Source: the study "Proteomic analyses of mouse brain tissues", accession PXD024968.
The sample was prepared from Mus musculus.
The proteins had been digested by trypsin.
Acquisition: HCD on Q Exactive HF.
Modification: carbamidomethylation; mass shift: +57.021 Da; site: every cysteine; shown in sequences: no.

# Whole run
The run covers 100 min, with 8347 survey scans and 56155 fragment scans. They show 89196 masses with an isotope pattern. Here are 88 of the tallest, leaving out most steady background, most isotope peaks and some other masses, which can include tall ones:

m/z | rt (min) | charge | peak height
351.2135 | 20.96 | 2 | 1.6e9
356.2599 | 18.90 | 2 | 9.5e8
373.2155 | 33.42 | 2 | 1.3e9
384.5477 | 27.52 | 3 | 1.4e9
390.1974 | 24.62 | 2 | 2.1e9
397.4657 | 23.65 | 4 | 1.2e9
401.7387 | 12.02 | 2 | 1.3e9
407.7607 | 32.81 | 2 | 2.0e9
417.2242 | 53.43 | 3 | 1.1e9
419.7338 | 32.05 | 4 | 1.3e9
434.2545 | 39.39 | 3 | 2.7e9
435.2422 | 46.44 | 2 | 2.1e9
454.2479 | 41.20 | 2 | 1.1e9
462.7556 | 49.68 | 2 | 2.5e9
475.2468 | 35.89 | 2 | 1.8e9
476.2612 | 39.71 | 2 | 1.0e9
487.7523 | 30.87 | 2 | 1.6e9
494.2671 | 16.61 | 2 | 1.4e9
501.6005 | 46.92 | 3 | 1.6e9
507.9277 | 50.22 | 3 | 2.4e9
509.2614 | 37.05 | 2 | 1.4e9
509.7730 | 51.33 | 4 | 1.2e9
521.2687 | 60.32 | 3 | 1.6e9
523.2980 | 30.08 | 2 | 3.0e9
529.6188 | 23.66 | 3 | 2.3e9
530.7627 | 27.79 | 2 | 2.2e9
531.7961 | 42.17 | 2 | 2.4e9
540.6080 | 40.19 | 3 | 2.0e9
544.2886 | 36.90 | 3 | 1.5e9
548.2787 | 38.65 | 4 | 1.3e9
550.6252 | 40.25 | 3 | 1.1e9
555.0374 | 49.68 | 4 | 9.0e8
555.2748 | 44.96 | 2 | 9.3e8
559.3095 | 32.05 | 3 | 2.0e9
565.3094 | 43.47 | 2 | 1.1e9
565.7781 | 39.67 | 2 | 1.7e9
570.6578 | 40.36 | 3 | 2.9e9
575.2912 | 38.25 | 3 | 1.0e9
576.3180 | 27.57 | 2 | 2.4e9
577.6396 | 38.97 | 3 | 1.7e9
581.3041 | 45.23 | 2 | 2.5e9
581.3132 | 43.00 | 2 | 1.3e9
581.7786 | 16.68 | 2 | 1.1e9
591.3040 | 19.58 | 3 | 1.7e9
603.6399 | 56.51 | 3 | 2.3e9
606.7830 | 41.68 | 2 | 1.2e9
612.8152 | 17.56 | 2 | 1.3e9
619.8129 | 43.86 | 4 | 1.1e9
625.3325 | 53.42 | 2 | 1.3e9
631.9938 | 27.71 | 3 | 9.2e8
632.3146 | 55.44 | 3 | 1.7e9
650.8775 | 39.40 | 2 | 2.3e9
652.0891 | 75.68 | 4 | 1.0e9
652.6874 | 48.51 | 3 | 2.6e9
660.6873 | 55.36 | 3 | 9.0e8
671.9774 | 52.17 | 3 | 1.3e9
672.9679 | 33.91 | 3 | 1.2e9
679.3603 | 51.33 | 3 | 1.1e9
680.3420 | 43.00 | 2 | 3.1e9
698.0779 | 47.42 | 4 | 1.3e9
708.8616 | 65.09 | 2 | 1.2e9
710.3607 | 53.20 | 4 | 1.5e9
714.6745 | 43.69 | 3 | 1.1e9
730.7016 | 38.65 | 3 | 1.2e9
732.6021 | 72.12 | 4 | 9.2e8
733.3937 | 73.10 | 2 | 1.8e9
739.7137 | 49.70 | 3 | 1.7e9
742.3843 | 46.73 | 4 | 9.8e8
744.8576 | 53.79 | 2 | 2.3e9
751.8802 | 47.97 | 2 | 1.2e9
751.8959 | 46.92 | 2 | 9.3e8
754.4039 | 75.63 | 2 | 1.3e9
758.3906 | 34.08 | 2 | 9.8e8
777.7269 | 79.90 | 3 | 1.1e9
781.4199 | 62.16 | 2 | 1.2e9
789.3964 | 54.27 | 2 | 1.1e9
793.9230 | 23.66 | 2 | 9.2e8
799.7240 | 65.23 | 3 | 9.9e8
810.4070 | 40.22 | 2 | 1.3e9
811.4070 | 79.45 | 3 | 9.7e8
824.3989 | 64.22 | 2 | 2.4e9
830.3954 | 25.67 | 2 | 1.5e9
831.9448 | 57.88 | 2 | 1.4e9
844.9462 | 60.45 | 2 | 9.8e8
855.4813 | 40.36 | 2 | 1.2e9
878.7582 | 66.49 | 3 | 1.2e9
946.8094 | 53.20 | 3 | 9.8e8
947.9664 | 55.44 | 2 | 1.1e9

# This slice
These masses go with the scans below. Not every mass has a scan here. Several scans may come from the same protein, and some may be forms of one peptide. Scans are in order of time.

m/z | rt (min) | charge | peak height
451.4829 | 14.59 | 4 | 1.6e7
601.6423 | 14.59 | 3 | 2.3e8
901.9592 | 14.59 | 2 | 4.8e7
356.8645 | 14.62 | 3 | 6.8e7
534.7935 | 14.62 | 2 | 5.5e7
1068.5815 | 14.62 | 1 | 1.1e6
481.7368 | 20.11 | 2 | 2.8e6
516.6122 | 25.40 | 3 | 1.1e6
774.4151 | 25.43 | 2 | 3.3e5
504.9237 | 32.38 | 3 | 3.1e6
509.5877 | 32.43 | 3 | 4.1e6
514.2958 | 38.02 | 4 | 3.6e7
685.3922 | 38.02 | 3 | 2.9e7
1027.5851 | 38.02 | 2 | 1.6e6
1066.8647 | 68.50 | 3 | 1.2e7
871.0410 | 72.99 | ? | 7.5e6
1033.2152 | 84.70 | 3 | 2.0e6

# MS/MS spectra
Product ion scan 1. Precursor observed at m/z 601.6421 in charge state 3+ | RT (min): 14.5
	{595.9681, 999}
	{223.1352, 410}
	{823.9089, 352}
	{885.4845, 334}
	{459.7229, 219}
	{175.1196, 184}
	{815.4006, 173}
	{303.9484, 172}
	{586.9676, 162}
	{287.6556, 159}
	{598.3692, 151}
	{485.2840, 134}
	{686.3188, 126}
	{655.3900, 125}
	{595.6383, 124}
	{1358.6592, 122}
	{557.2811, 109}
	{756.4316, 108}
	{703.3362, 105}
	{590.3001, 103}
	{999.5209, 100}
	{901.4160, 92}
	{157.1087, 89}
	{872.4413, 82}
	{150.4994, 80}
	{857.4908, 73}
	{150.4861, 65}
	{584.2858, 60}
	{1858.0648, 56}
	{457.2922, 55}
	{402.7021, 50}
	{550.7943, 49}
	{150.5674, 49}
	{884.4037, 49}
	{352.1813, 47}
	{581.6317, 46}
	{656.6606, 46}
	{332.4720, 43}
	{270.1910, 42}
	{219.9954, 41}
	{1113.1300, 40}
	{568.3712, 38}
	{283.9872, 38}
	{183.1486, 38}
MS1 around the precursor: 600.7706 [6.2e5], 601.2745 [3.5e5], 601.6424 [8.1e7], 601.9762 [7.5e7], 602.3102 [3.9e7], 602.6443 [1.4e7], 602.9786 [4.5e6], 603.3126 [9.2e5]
Peak labels: 175.1196 y1 | 223.1352 y3^2 | 287.6556 y4^2 | 352.1813 y5^2 | 402.7021 y6^2 | 459.7229 y7^2 | 823.9089 y14^2 | 270.1910 b2 | 485.2840 b4 | 598.3692 b5 | 655.3900 b6 | 756.4316 b7 | 885.4845 b8 | 999.5209 b9 | 550.7943 b10^2 | 1358.6592 b12 | 157.1087 y1-H2O | 557.2811 y4-NH3 | 686.3188 y5-NH3 | 901.4160 y7-NH3 | 815.4006 y14-NH3^2 | 457.2922 a4 | 857.4908 a8 | 595.6383 p-H2O^3 | 595.9681 p-NH3^3
Candidate: RLQSIGTENTEENRR (confident)

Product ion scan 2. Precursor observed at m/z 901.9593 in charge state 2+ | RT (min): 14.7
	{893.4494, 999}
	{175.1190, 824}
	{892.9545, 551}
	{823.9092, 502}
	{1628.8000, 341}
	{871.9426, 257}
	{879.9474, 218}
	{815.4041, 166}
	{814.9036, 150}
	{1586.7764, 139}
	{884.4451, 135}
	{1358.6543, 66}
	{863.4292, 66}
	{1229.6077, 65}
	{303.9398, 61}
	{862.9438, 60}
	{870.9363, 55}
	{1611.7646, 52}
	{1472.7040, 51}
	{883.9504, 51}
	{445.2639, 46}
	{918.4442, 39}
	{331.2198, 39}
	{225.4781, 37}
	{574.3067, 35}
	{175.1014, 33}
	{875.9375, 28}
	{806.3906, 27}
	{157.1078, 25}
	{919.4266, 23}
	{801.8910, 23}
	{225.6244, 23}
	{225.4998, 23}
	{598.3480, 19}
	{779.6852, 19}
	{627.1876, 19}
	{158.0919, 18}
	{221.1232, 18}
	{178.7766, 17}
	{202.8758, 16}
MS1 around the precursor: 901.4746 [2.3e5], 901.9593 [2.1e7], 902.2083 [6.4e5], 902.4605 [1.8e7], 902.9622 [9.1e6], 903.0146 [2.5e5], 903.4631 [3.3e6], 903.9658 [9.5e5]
The same neutral mass as scan 1, at another charge and at about the same time. The peaks in common include scan 1's b12, y1 and y14^2.
Peak labels: 175.1190 y1 | 331.2198 y2 | 445.2639 y3 | 574.3067 y4 | 918.4442 y7 | 823.9092 y14^2 | 1229.6077 b11 | 1358.6543 b12 | 1472.7040 b13 | 1628.8000 b14 | 814.9036 b14^2 | 157.1078 y1-H2O | 158.0919 y1-NH3 | 1611.7646 b14-NH3 | 806.3906 b14-NH3^2 | 892.9545 p-H2O^2 | 893.4494 p-NH3^2 | 815.4041 b14^2 13C
Candidate: RLQSIGTENTEENRR (fairly confident)

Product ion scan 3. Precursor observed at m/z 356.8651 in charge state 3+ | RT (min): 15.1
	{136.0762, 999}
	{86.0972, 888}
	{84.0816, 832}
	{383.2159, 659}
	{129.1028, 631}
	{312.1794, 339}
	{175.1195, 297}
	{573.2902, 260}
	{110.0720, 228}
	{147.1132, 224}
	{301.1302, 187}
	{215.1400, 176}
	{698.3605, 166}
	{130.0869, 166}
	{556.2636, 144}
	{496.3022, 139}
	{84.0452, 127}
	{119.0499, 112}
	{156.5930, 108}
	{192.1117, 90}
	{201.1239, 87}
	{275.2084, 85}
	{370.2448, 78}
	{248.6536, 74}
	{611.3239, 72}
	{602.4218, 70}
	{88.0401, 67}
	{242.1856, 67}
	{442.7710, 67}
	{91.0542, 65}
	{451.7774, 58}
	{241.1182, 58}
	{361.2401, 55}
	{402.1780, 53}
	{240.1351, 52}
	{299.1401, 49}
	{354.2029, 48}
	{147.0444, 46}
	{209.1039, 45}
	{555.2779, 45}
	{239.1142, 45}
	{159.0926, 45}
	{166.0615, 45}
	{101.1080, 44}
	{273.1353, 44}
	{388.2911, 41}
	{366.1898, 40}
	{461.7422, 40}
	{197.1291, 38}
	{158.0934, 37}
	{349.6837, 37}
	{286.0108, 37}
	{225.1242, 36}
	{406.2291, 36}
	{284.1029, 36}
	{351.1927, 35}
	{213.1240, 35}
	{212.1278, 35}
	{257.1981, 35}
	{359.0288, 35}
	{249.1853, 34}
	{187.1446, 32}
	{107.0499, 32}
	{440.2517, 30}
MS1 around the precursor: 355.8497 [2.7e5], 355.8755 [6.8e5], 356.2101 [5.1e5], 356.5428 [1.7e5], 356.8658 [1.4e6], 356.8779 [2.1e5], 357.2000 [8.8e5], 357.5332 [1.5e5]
Peak labels: 175.1195 y1 | 312.1794 y2 | 156.5930 y2^2 | 383.2159 y3 | 192.1117 y3^2 | 496.3022 y4 | 248.6536 y4^2 | 611.3239 y5 | 698.3605 y6 | 349.6837 y6^2 | 406.2291 y7^2 | 573.2902 b5 | 158.0934 y1-NH3 | 366.1898 y3-NH3 | 461.7422 y8-H2O^2 | 240.1351 b2-H2O | 241.1182 b2-NH3 | 354.2029 b3-NH3 | 440.2517 b4-H2O | 555.2779 b5-H2O | 556.2636 b5-NH3 | 101.1080 a1 | 351.1927 p-NH3^3 | 201.1239 int. LS | 209.1039 int. AH | 84.0452 imm E-H2O | 84.0816 imm K-NH3 | 86.0972 imm L/I | 88.0401 imm D | 110.0720 imm H
Candidate: KELSDIAHR (confident)

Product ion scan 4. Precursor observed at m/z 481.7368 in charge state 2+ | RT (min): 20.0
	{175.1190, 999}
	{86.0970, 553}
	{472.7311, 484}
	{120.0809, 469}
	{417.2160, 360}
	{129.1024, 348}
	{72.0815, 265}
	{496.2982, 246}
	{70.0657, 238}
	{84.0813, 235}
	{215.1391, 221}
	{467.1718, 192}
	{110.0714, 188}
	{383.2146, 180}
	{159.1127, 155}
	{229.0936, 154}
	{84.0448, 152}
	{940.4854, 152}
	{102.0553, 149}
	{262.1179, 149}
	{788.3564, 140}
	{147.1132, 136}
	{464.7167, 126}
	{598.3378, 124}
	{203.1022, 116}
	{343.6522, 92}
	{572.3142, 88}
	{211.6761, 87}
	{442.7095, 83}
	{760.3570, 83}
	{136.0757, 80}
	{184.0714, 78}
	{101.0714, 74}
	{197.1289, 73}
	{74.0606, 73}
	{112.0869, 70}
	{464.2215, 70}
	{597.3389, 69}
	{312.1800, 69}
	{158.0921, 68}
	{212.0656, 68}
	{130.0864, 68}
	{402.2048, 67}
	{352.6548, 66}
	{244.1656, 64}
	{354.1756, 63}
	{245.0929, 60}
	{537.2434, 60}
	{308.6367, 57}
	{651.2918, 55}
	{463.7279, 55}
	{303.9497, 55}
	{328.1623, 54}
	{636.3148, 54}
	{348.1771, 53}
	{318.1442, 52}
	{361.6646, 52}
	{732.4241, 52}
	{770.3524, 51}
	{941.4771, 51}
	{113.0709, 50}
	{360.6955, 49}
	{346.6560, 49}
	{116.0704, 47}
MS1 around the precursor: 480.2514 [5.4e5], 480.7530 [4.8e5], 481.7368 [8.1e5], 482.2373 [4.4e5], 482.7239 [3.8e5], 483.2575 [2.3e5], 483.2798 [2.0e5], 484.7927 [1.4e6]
Relative to scan 3, the neutral mass is about 106.11 Da lighter. The peaks in common include that scan's y1, y2, y3 and y4. Shifted by that mass: that scan's b5 to 467.1718 (b4 here).
Peak labels: 175.1190 y1 | 312.1800 y2 | 383.2146 y3 | 496.2982 y4 | 417.2160 y7^2 | 467.1718 b4 | 651.2918 b6 | 788.3564 b7 | 158.0921 y1-NH3 | 770.3524 b7-H2O | 102.0553 a1 | 215.1391 a2 | 760.3570 a7 | 472.7311 p-H2O^2 | 84.0448 imm E-H2O | 86.0970 imm L/I | 110.0714 imm H | 112.0869 imm R-NH3
Candidate: ELSDIAHR + a sodium ion in place of a proton (+21.982 Da) (site open) (fairly confident)

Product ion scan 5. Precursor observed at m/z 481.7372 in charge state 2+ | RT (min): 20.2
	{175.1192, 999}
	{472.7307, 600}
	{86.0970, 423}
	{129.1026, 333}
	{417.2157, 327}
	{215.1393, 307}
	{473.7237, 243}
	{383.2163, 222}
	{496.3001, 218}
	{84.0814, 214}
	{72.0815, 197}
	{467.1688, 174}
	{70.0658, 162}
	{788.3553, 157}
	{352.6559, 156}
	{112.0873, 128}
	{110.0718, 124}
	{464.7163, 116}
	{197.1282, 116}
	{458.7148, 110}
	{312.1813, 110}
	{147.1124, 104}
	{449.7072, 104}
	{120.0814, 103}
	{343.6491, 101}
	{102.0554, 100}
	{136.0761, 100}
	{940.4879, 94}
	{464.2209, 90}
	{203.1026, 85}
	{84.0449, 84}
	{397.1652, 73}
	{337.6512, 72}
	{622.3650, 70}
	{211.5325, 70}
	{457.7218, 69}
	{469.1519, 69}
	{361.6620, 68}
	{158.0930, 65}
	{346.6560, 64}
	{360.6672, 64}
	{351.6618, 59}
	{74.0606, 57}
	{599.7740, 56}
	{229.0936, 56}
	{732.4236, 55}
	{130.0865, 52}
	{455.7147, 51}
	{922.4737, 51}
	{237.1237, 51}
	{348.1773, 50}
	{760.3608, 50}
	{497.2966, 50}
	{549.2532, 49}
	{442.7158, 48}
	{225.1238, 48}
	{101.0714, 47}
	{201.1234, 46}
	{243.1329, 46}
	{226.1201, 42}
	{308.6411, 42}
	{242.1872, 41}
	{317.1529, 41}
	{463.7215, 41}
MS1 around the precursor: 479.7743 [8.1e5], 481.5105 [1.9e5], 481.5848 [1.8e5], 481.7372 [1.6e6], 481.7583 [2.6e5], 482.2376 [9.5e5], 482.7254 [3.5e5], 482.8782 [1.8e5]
Peak labels: nothing assigned
Candidate: no confident match

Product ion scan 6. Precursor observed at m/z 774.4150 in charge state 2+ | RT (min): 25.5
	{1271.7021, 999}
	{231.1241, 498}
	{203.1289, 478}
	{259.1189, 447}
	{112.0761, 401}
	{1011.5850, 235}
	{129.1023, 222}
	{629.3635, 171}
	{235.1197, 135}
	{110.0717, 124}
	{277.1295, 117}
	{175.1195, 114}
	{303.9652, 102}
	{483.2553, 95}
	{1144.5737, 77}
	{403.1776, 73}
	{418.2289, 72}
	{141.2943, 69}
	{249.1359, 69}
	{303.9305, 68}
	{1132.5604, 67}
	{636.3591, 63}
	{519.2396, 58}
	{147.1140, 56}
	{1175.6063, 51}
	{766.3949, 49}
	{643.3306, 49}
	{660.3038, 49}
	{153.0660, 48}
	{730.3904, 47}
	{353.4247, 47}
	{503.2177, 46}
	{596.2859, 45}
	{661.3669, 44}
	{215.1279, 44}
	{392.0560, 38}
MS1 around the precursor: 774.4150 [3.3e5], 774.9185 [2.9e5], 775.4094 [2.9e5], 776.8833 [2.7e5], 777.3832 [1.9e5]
Peak labels: 147.1140 y1 | 629.3635 y5 | 1011.5850 y9 | 1271.7021 y11 | 636.3591 y11^2 | 277.1295 b2 | 129.1023 y1-H2O | 259.1189 b2-H2O | 519.2396 b4-H2O | 112.0761 a1 | 249.1359 a2 | 235.1197 int. HP | 483.2553 int. PEQK | 110.0717 imm H
Candidate: (ac)-PHPYPALTPEQKK (fairly confident)

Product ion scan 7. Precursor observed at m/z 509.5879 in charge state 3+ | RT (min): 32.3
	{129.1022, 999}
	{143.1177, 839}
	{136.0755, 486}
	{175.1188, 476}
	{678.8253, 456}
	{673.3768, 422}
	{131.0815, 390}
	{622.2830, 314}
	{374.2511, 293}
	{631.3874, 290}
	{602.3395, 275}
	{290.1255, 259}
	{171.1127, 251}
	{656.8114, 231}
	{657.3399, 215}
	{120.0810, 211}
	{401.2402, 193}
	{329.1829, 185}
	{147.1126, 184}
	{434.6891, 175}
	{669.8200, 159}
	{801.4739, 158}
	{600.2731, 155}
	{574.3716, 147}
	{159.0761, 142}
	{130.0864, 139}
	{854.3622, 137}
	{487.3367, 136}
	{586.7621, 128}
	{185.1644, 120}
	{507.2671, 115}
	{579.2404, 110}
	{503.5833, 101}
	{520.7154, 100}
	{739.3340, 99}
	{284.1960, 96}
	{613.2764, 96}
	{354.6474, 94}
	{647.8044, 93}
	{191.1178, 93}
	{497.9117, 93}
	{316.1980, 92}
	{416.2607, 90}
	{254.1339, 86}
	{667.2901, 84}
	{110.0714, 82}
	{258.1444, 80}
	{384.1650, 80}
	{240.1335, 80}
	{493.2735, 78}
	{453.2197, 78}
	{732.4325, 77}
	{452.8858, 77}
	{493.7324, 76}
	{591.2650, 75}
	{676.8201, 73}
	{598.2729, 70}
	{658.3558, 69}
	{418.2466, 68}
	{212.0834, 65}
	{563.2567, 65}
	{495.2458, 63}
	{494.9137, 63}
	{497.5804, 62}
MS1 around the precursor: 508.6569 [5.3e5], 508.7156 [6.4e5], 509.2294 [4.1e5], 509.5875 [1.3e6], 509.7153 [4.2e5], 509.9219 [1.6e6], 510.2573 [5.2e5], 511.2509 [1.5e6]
Peak labels: 175.1188 y1 | 374.2511 y3 | 487.3367 y4 | 574.3716 y5 | 631.3874 y6 | 316.1980 y6^2 | 732.4325 y7 | 586.7621 y11^2 | 622.2830 y12^2 | 678.8253 y13^2 | 452.8858 y13^3 | 171.1127 b2 | 284.1960 b3 | 579.2404 b6 | 676.8201 b14^2 | 613.2764 y12-H2O^2 | 669.8200 y13-H2O^2 | 143.1177 a2 | 503.5833 p-H2O^3 | 240.1335 int. GSI-H2O | 258.1444 int. GSI | 329.1829 int. GSIA | 453.2197 y13^3 13C
Candidate: GILAADESTGSIAKR with a calcium ion in place of two protons (+37.947 Da) (unlocalised) (fairly confident)

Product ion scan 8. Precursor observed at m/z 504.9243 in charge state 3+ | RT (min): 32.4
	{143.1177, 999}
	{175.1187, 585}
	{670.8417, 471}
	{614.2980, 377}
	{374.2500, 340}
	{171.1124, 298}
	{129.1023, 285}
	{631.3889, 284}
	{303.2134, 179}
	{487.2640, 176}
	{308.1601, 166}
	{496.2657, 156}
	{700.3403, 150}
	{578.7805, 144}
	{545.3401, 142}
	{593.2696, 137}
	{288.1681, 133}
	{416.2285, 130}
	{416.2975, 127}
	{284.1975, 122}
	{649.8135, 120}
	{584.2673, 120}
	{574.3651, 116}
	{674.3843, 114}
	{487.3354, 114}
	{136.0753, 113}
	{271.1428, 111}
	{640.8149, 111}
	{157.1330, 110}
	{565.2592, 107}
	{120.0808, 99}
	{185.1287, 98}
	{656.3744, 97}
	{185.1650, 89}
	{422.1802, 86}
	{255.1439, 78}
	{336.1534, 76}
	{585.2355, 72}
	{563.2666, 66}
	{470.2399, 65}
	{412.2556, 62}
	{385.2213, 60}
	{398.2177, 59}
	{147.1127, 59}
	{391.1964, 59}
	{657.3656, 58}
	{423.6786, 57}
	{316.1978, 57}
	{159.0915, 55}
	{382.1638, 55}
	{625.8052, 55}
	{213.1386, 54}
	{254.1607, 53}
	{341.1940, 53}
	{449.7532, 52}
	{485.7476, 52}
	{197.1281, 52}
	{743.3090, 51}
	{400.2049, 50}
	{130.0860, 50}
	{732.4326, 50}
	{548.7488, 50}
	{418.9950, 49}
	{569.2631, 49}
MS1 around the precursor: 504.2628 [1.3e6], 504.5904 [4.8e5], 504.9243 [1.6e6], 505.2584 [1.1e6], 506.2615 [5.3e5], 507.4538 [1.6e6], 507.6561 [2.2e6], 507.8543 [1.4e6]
Against scan 7, this peptide measures about 13.99 Da lighter. The peaks in common include that scan's b3, y1, y3, y4, y5, y6, y6^2 and y7. Shifted by that mass: that scan's b6 to 565.2592.
Peak labels: 175.1187 y1 | 303.2134 y2 | 374.2500 y3 | 487.3354 y4 | 574.3651 y5 | 631.3889 y6 | 316.1978 y6^2 | 732.4326 y7 | 171.1124 b2 | 284.1975 b3 | 565.2592 b6 | 143.1177 a2
Candidate: GILAADESTGSIAKR plus an aluminium ion in place of three protons (+23.958 Da), site not determined (fairly confident)

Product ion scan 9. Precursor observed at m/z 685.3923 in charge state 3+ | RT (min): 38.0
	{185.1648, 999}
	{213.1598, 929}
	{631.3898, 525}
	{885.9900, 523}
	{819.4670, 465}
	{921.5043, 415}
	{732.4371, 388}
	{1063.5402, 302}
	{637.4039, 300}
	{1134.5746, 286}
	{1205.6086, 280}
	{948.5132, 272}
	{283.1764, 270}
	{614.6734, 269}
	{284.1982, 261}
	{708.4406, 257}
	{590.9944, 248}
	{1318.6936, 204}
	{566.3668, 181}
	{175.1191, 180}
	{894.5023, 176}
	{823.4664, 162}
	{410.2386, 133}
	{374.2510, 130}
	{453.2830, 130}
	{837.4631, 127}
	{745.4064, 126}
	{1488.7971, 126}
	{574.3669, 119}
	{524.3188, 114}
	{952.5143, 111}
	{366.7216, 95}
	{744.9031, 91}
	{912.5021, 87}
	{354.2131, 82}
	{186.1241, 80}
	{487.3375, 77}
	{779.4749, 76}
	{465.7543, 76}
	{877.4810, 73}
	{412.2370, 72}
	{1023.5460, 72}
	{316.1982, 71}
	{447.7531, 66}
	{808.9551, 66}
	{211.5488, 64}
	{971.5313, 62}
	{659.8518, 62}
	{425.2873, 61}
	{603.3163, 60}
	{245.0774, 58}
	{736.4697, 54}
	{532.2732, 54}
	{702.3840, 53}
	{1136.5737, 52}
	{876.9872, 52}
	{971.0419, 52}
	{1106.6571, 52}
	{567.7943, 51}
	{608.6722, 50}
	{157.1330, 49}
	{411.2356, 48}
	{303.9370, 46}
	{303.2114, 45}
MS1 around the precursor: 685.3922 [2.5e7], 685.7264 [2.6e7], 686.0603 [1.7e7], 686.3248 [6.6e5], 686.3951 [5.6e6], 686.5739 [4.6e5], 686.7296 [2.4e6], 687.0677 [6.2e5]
Compared with scan 7, the neutral mass is about 527.41 Da heavier. Shared peaks include that scan's y1, y3, y4, y5, y6, y6^2 and y7. Shifted by that mass, divided by the ion's charge: scan 7's b6 to 1106.6571 (b12 here), y12^2 to 885.9900 (y18^2 here).
Peak labels: 175.1191 y1 | 303.2114 y2 | 374.2510 y3 | 487.3375 y4 | 574.3669 y5 | 631.3898 y6 | 316.1982 y6^2 | 732.4371 y7 | 366.7216 y7^2 | 819.4670 y8 | 410.2386 y8^2 | 948.5132 y9 | 1063.5402 y10 | 532.2732 y10^2 | 1134.5746 y11 | 567.7943 y11^2 | 1205.6086 y12 | 603.3163 y12^2 | 1318.6936 y13 | 659.8518 y13^2 | 1488.7971 y15 | 744.9031 y15^2 | 808.9551 y16^2 | 837.4631 y17^2 | 885.9900 y18^2 | 590.9944 y18^3 | 921.5043 y19^2 | 614.6734 y19^3 | 971.0419 y20^2 | 213.1598 b2 | 284.1982 b3 | 566.3668 b6 | 736.4697 b8 | 1106.6571 b12 | 465.7543 y9-H2O^2 | 876.9872 y18-H2O^2 | 877.4810 y18-NH3^2 | 912.5021 y19-H2O^2 | 185.1648 a2 | 186.1241 int. GK | 245.0774 int. DE | 283.1764 int. PGK | 354.2131 int. APGK | 453.2830 int. PGKGI | 745.4064 y15^2 13C
Candidate: IVAPGKGILAADESTGSIAKR (confident)

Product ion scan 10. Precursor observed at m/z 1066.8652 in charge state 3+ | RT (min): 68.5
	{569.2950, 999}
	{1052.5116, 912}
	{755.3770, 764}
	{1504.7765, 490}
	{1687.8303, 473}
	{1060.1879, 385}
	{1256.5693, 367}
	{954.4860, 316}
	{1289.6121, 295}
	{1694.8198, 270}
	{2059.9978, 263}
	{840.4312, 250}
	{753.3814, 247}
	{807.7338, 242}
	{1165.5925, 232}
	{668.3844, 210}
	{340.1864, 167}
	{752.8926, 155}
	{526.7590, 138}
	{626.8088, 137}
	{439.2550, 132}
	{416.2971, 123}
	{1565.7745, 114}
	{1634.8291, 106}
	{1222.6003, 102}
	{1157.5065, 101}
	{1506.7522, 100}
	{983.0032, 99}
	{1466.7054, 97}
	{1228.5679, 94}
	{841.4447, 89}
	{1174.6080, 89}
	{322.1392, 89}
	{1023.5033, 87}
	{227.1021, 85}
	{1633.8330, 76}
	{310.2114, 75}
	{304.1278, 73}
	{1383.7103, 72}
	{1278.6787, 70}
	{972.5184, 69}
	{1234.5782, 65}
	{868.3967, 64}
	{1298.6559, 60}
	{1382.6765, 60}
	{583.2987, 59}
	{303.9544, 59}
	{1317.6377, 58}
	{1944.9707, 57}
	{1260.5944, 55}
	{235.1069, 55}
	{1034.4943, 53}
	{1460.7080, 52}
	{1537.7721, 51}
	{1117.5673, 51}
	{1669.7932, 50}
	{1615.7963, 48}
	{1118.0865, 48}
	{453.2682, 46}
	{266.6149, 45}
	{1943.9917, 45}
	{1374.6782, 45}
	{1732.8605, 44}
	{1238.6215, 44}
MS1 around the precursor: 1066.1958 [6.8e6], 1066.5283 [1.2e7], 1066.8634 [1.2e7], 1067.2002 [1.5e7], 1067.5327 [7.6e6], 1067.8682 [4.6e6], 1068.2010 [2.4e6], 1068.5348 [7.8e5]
Peak labels: nothing assigned
Candidate: unidentified

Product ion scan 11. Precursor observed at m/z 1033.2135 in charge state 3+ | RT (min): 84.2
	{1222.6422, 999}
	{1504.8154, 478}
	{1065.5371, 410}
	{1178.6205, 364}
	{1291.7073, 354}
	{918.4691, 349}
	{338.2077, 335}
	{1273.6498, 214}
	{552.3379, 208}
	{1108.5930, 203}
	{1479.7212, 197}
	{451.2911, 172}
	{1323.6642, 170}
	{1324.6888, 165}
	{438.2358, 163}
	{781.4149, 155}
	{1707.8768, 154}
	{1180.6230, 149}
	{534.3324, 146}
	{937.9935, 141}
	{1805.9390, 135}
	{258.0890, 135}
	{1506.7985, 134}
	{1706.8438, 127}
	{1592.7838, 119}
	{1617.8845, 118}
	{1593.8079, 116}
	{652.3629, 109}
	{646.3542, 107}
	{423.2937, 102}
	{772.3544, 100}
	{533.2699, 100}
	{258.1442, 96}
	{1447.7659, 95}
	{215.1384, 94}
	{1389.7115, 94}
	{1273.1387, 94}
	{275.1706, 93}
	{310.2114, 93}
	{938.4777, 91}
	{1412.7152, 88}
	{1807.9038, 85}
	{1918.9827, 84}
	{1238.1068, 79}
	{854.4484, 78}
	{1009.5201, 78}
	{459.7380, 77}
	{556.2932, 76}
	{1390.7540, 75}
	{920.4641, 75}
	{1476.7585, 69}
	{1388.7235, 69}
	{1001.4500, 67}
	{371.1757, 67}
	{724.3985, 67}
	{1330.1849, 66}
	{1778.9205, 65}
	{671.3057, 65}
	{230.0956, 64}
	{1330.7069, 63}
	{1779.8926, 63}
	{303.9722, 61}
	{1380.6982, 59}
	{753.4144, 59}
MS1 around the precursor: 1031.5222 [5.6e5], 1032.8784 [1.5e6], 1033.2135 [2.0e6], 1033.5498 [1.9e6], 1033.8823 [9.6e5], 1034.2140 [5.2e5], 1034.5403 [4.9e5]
Peak labels: 753.4144 y13^2 | 1778.9205 y15 | 938.4777 y16^2 | 1180.6230 y20^2 | 1238.1068 y21^2 | 1380.6982 y24^2 | 338.2077 b3 | 451.2911 b4 | 552.3379 b5 | 1009.5201 b9 | 1108.5930 b10 | 1222.6422 b11 | 1479.7212 b13 | 1592.7838 b14 | 1706.8438 b16 | 1805.9390 b17 | 1918.9827 b18 | 1273.6498 b23^2 | 1330.1849 b24^2 | 258.1442 y2-H2O | 534.3324 b5-H2O | 310.2114 a3 | 423.2937 a4 | 215.1384 int. LT | 230.0956 int. PC-CO | 258.0890 int. PC | 371.1757 int. PCI
Candidate: (pyro)-QLLLTADDRVNPCIGGVILFHETLYEK (fairly confident)

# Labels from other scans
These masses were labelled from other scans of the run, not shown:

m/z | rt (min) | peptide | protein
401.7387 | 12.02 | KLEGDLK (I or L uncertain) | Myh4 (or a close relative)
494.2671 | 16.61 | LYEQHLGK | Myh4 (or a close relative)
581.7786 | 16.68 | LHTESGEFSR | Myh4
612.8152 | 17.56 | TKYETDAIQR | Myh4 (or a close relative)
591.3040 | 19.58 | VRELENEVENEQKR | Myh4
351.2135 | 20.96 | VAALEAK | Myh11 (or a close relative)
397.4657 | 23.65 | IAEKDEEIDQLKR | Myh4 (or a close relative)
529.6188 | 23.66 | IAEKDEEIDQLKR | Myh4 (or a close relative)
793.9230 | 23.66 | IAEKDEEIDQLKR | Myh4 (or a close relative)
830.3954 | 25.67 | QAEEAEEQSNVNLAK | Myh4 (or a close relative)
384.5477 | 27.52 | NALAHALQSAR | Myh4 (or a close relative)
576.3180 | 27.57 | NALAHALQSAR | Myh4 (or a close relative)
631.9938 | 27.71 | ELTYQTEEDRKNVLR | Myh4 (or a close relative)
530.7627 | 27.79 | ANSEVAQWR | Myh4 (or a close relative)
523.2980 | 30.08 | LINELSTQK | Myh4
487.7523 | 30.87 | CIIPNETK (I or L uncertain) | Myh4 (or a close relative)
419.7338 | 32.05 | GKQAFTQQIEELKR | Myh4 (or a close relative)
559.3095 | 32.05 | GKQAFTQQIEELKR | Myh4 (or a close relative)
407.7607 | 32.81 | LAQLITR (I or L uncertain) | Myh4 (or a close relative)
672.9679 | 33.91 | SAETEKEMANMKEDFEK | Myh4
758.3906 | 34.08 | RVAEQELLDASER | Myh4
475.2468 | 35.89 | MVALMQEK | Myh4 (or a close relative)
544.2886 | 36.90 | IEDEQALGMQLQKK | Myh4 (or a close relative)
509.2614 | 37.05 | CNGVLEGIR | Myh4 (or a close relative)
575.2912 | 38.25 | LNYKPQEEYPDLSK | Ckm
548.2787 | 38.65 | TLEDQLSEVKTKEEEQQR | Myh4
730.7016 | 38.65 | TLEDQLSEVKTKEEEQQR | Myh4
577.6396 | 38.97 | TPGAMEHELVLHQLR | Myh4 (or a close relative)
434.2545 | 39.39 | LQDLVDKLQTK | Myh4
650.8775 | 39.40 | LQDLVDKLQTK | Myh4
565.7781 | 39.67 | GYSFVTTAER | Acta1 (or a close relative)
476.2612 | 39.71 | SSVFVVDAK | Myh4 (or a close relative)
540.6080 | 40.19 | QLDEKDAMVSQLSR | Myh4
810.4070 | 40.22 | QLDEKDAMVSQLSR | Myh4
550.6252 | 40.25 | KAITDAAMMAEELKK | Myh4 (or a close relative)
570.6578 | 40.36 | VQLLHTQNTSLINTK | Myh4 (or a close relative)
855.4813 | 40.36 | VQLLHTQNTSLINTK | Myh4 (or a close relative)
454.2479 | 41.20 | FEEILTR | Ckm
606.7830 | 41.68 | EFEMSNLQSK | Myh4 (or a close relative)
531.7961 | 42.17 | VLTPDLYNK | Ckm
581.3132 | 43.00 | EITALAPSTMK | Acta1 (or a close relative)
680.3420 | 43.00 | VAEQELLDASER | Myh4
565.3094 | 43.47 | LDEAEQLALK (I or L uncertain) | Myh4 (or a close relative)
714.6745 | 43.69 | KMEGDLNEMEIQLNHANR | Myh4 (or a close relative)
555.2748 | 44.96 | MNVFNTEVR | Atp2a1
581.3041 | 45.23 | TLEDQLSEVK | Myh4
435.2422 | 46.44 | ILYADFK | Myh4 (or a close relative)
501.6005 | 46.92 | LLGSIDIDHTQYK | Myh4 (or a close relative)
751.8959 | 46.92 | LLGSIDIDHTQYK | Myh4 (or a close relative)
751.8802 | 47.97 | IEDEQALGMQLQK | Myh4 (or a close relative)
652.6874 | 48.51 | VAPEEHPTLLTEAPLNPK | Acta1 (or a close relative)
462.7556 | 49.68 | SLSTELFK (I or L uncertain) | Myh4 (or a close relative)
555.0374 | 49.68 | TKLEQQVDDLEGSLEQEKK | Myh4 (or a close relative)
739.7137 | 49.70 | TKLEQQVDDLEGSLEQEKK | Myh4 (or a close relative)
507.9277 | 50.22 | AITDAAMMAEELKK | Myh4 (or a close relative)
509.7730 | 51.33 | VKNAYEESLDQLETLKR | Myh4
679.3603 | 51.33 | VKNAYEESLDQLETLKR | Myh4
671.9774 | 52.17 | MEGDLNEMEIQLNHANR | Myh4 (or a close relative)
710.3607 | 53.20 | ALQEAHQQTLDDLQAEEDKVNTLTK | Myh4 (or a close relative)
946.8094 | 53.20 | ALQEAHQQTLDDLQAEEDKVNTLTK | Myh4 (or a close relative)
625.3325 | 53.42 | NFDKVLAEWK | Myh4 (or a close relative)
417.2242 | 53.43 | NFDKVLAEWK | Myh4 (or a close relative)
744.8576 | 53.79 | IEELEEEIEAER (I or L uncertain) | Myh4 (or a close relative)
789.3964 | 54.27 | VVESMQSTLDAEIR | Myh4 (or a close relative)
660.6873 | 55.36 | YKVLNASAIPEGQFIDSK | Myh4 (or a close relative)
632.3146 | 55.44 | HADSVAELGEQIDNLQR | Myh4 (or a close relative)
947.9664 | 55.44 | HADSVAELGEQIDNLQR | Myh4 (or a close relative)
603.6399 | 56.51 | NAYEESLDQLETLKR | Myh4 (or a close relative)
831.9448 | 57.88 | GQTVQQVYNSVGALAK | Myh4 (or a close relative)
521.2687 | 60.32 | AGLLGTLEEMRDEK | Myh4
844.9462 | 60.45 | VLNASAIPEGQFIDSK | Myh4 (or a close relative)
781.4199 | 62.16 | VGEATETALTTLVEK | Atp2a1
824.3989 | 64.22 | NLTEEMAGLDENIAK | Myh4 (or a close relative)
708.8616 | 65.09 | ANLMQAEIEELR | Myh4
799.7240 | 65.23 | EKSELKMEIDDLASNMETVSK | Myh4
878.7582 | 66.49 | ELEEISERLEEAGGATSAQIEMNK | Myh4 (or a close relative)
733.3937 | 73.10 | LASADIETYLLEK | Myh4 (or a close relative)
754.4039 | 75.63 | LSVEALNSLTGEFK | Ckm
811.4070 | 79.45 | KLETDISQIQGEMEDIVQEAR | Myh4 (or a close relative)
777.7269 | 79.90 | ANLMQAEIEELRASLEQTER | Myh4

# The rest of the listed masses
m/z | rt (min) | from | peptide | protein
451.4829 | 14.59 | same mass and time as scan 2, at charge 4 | RLQSIGTENTEENRR | Aldoa
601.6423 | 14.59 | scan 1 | RLQSIGTENTEENRR | Aldoa
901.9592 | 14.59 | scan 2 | RLQSIGTENTEENRR | Aldoa
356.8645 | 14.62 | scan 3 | KELSDIAHR | Aldoa
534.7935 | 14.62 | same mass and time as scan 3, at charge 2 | KELSDIAHR | Aldoa
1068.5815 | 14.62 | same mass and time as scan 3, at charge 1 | KELSDIAHR | Aldoa
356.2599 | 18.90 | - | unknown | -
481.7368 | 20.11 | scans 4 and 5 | ELSDIAHR with a sodium ion in place of a proton (+21.982 Da) (unlocalised) | Aldoa
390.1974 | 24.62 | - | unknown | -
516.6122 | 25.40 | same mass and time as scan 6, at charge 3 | (ac)-PHPYPALTPEQKK | Aldoa
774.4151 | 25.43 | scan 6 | (ac)-PHPYPALTPEQKK | Aldoa
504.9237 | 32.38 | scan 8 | GILAADESTGSIAKR with an aluminium ion in place of three protons (+23.958 Da) (unlocalised) | Aldoa
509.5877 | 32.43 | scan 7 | GILAADESTGSIAKR + a calcium ion in place of two protons (+37.947 Da) (site open) | Aldoa
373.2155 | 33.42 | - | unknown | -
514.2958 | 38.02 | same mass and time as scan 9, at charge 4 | IVAPGKGILAADESTGSIAKR | Aldoa
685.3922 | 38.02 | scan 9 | IVAPGKGILAADESTGSIAKR | Aldoa
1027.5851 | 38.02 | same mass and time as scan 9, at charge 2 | IVAPGKGILAADESTGSIAKR | Aldoa
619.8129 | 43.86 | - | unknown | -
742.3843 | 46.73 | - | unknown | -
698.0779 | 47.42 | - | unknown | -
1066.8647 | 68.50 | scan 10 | unknown | -
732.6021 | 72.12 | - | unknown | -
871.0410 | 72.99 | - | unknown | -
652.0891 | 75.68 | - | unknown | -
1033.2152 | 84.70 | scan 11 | (pyro)-QLLLTADDRVNPCIGGVILFHETLYEK | Aldoa (or a close relative)

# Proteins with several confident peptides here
- Scans 1, 2, 3, 4, 6, 7, 8, 9 and 11: 7 peptides of Fructose-bisphosphate aldolase A (Aldoa, P05064). These scans cover residues 2-57 and 61-87 of its 364 residues. 1 of the peptides could also come from a close relative.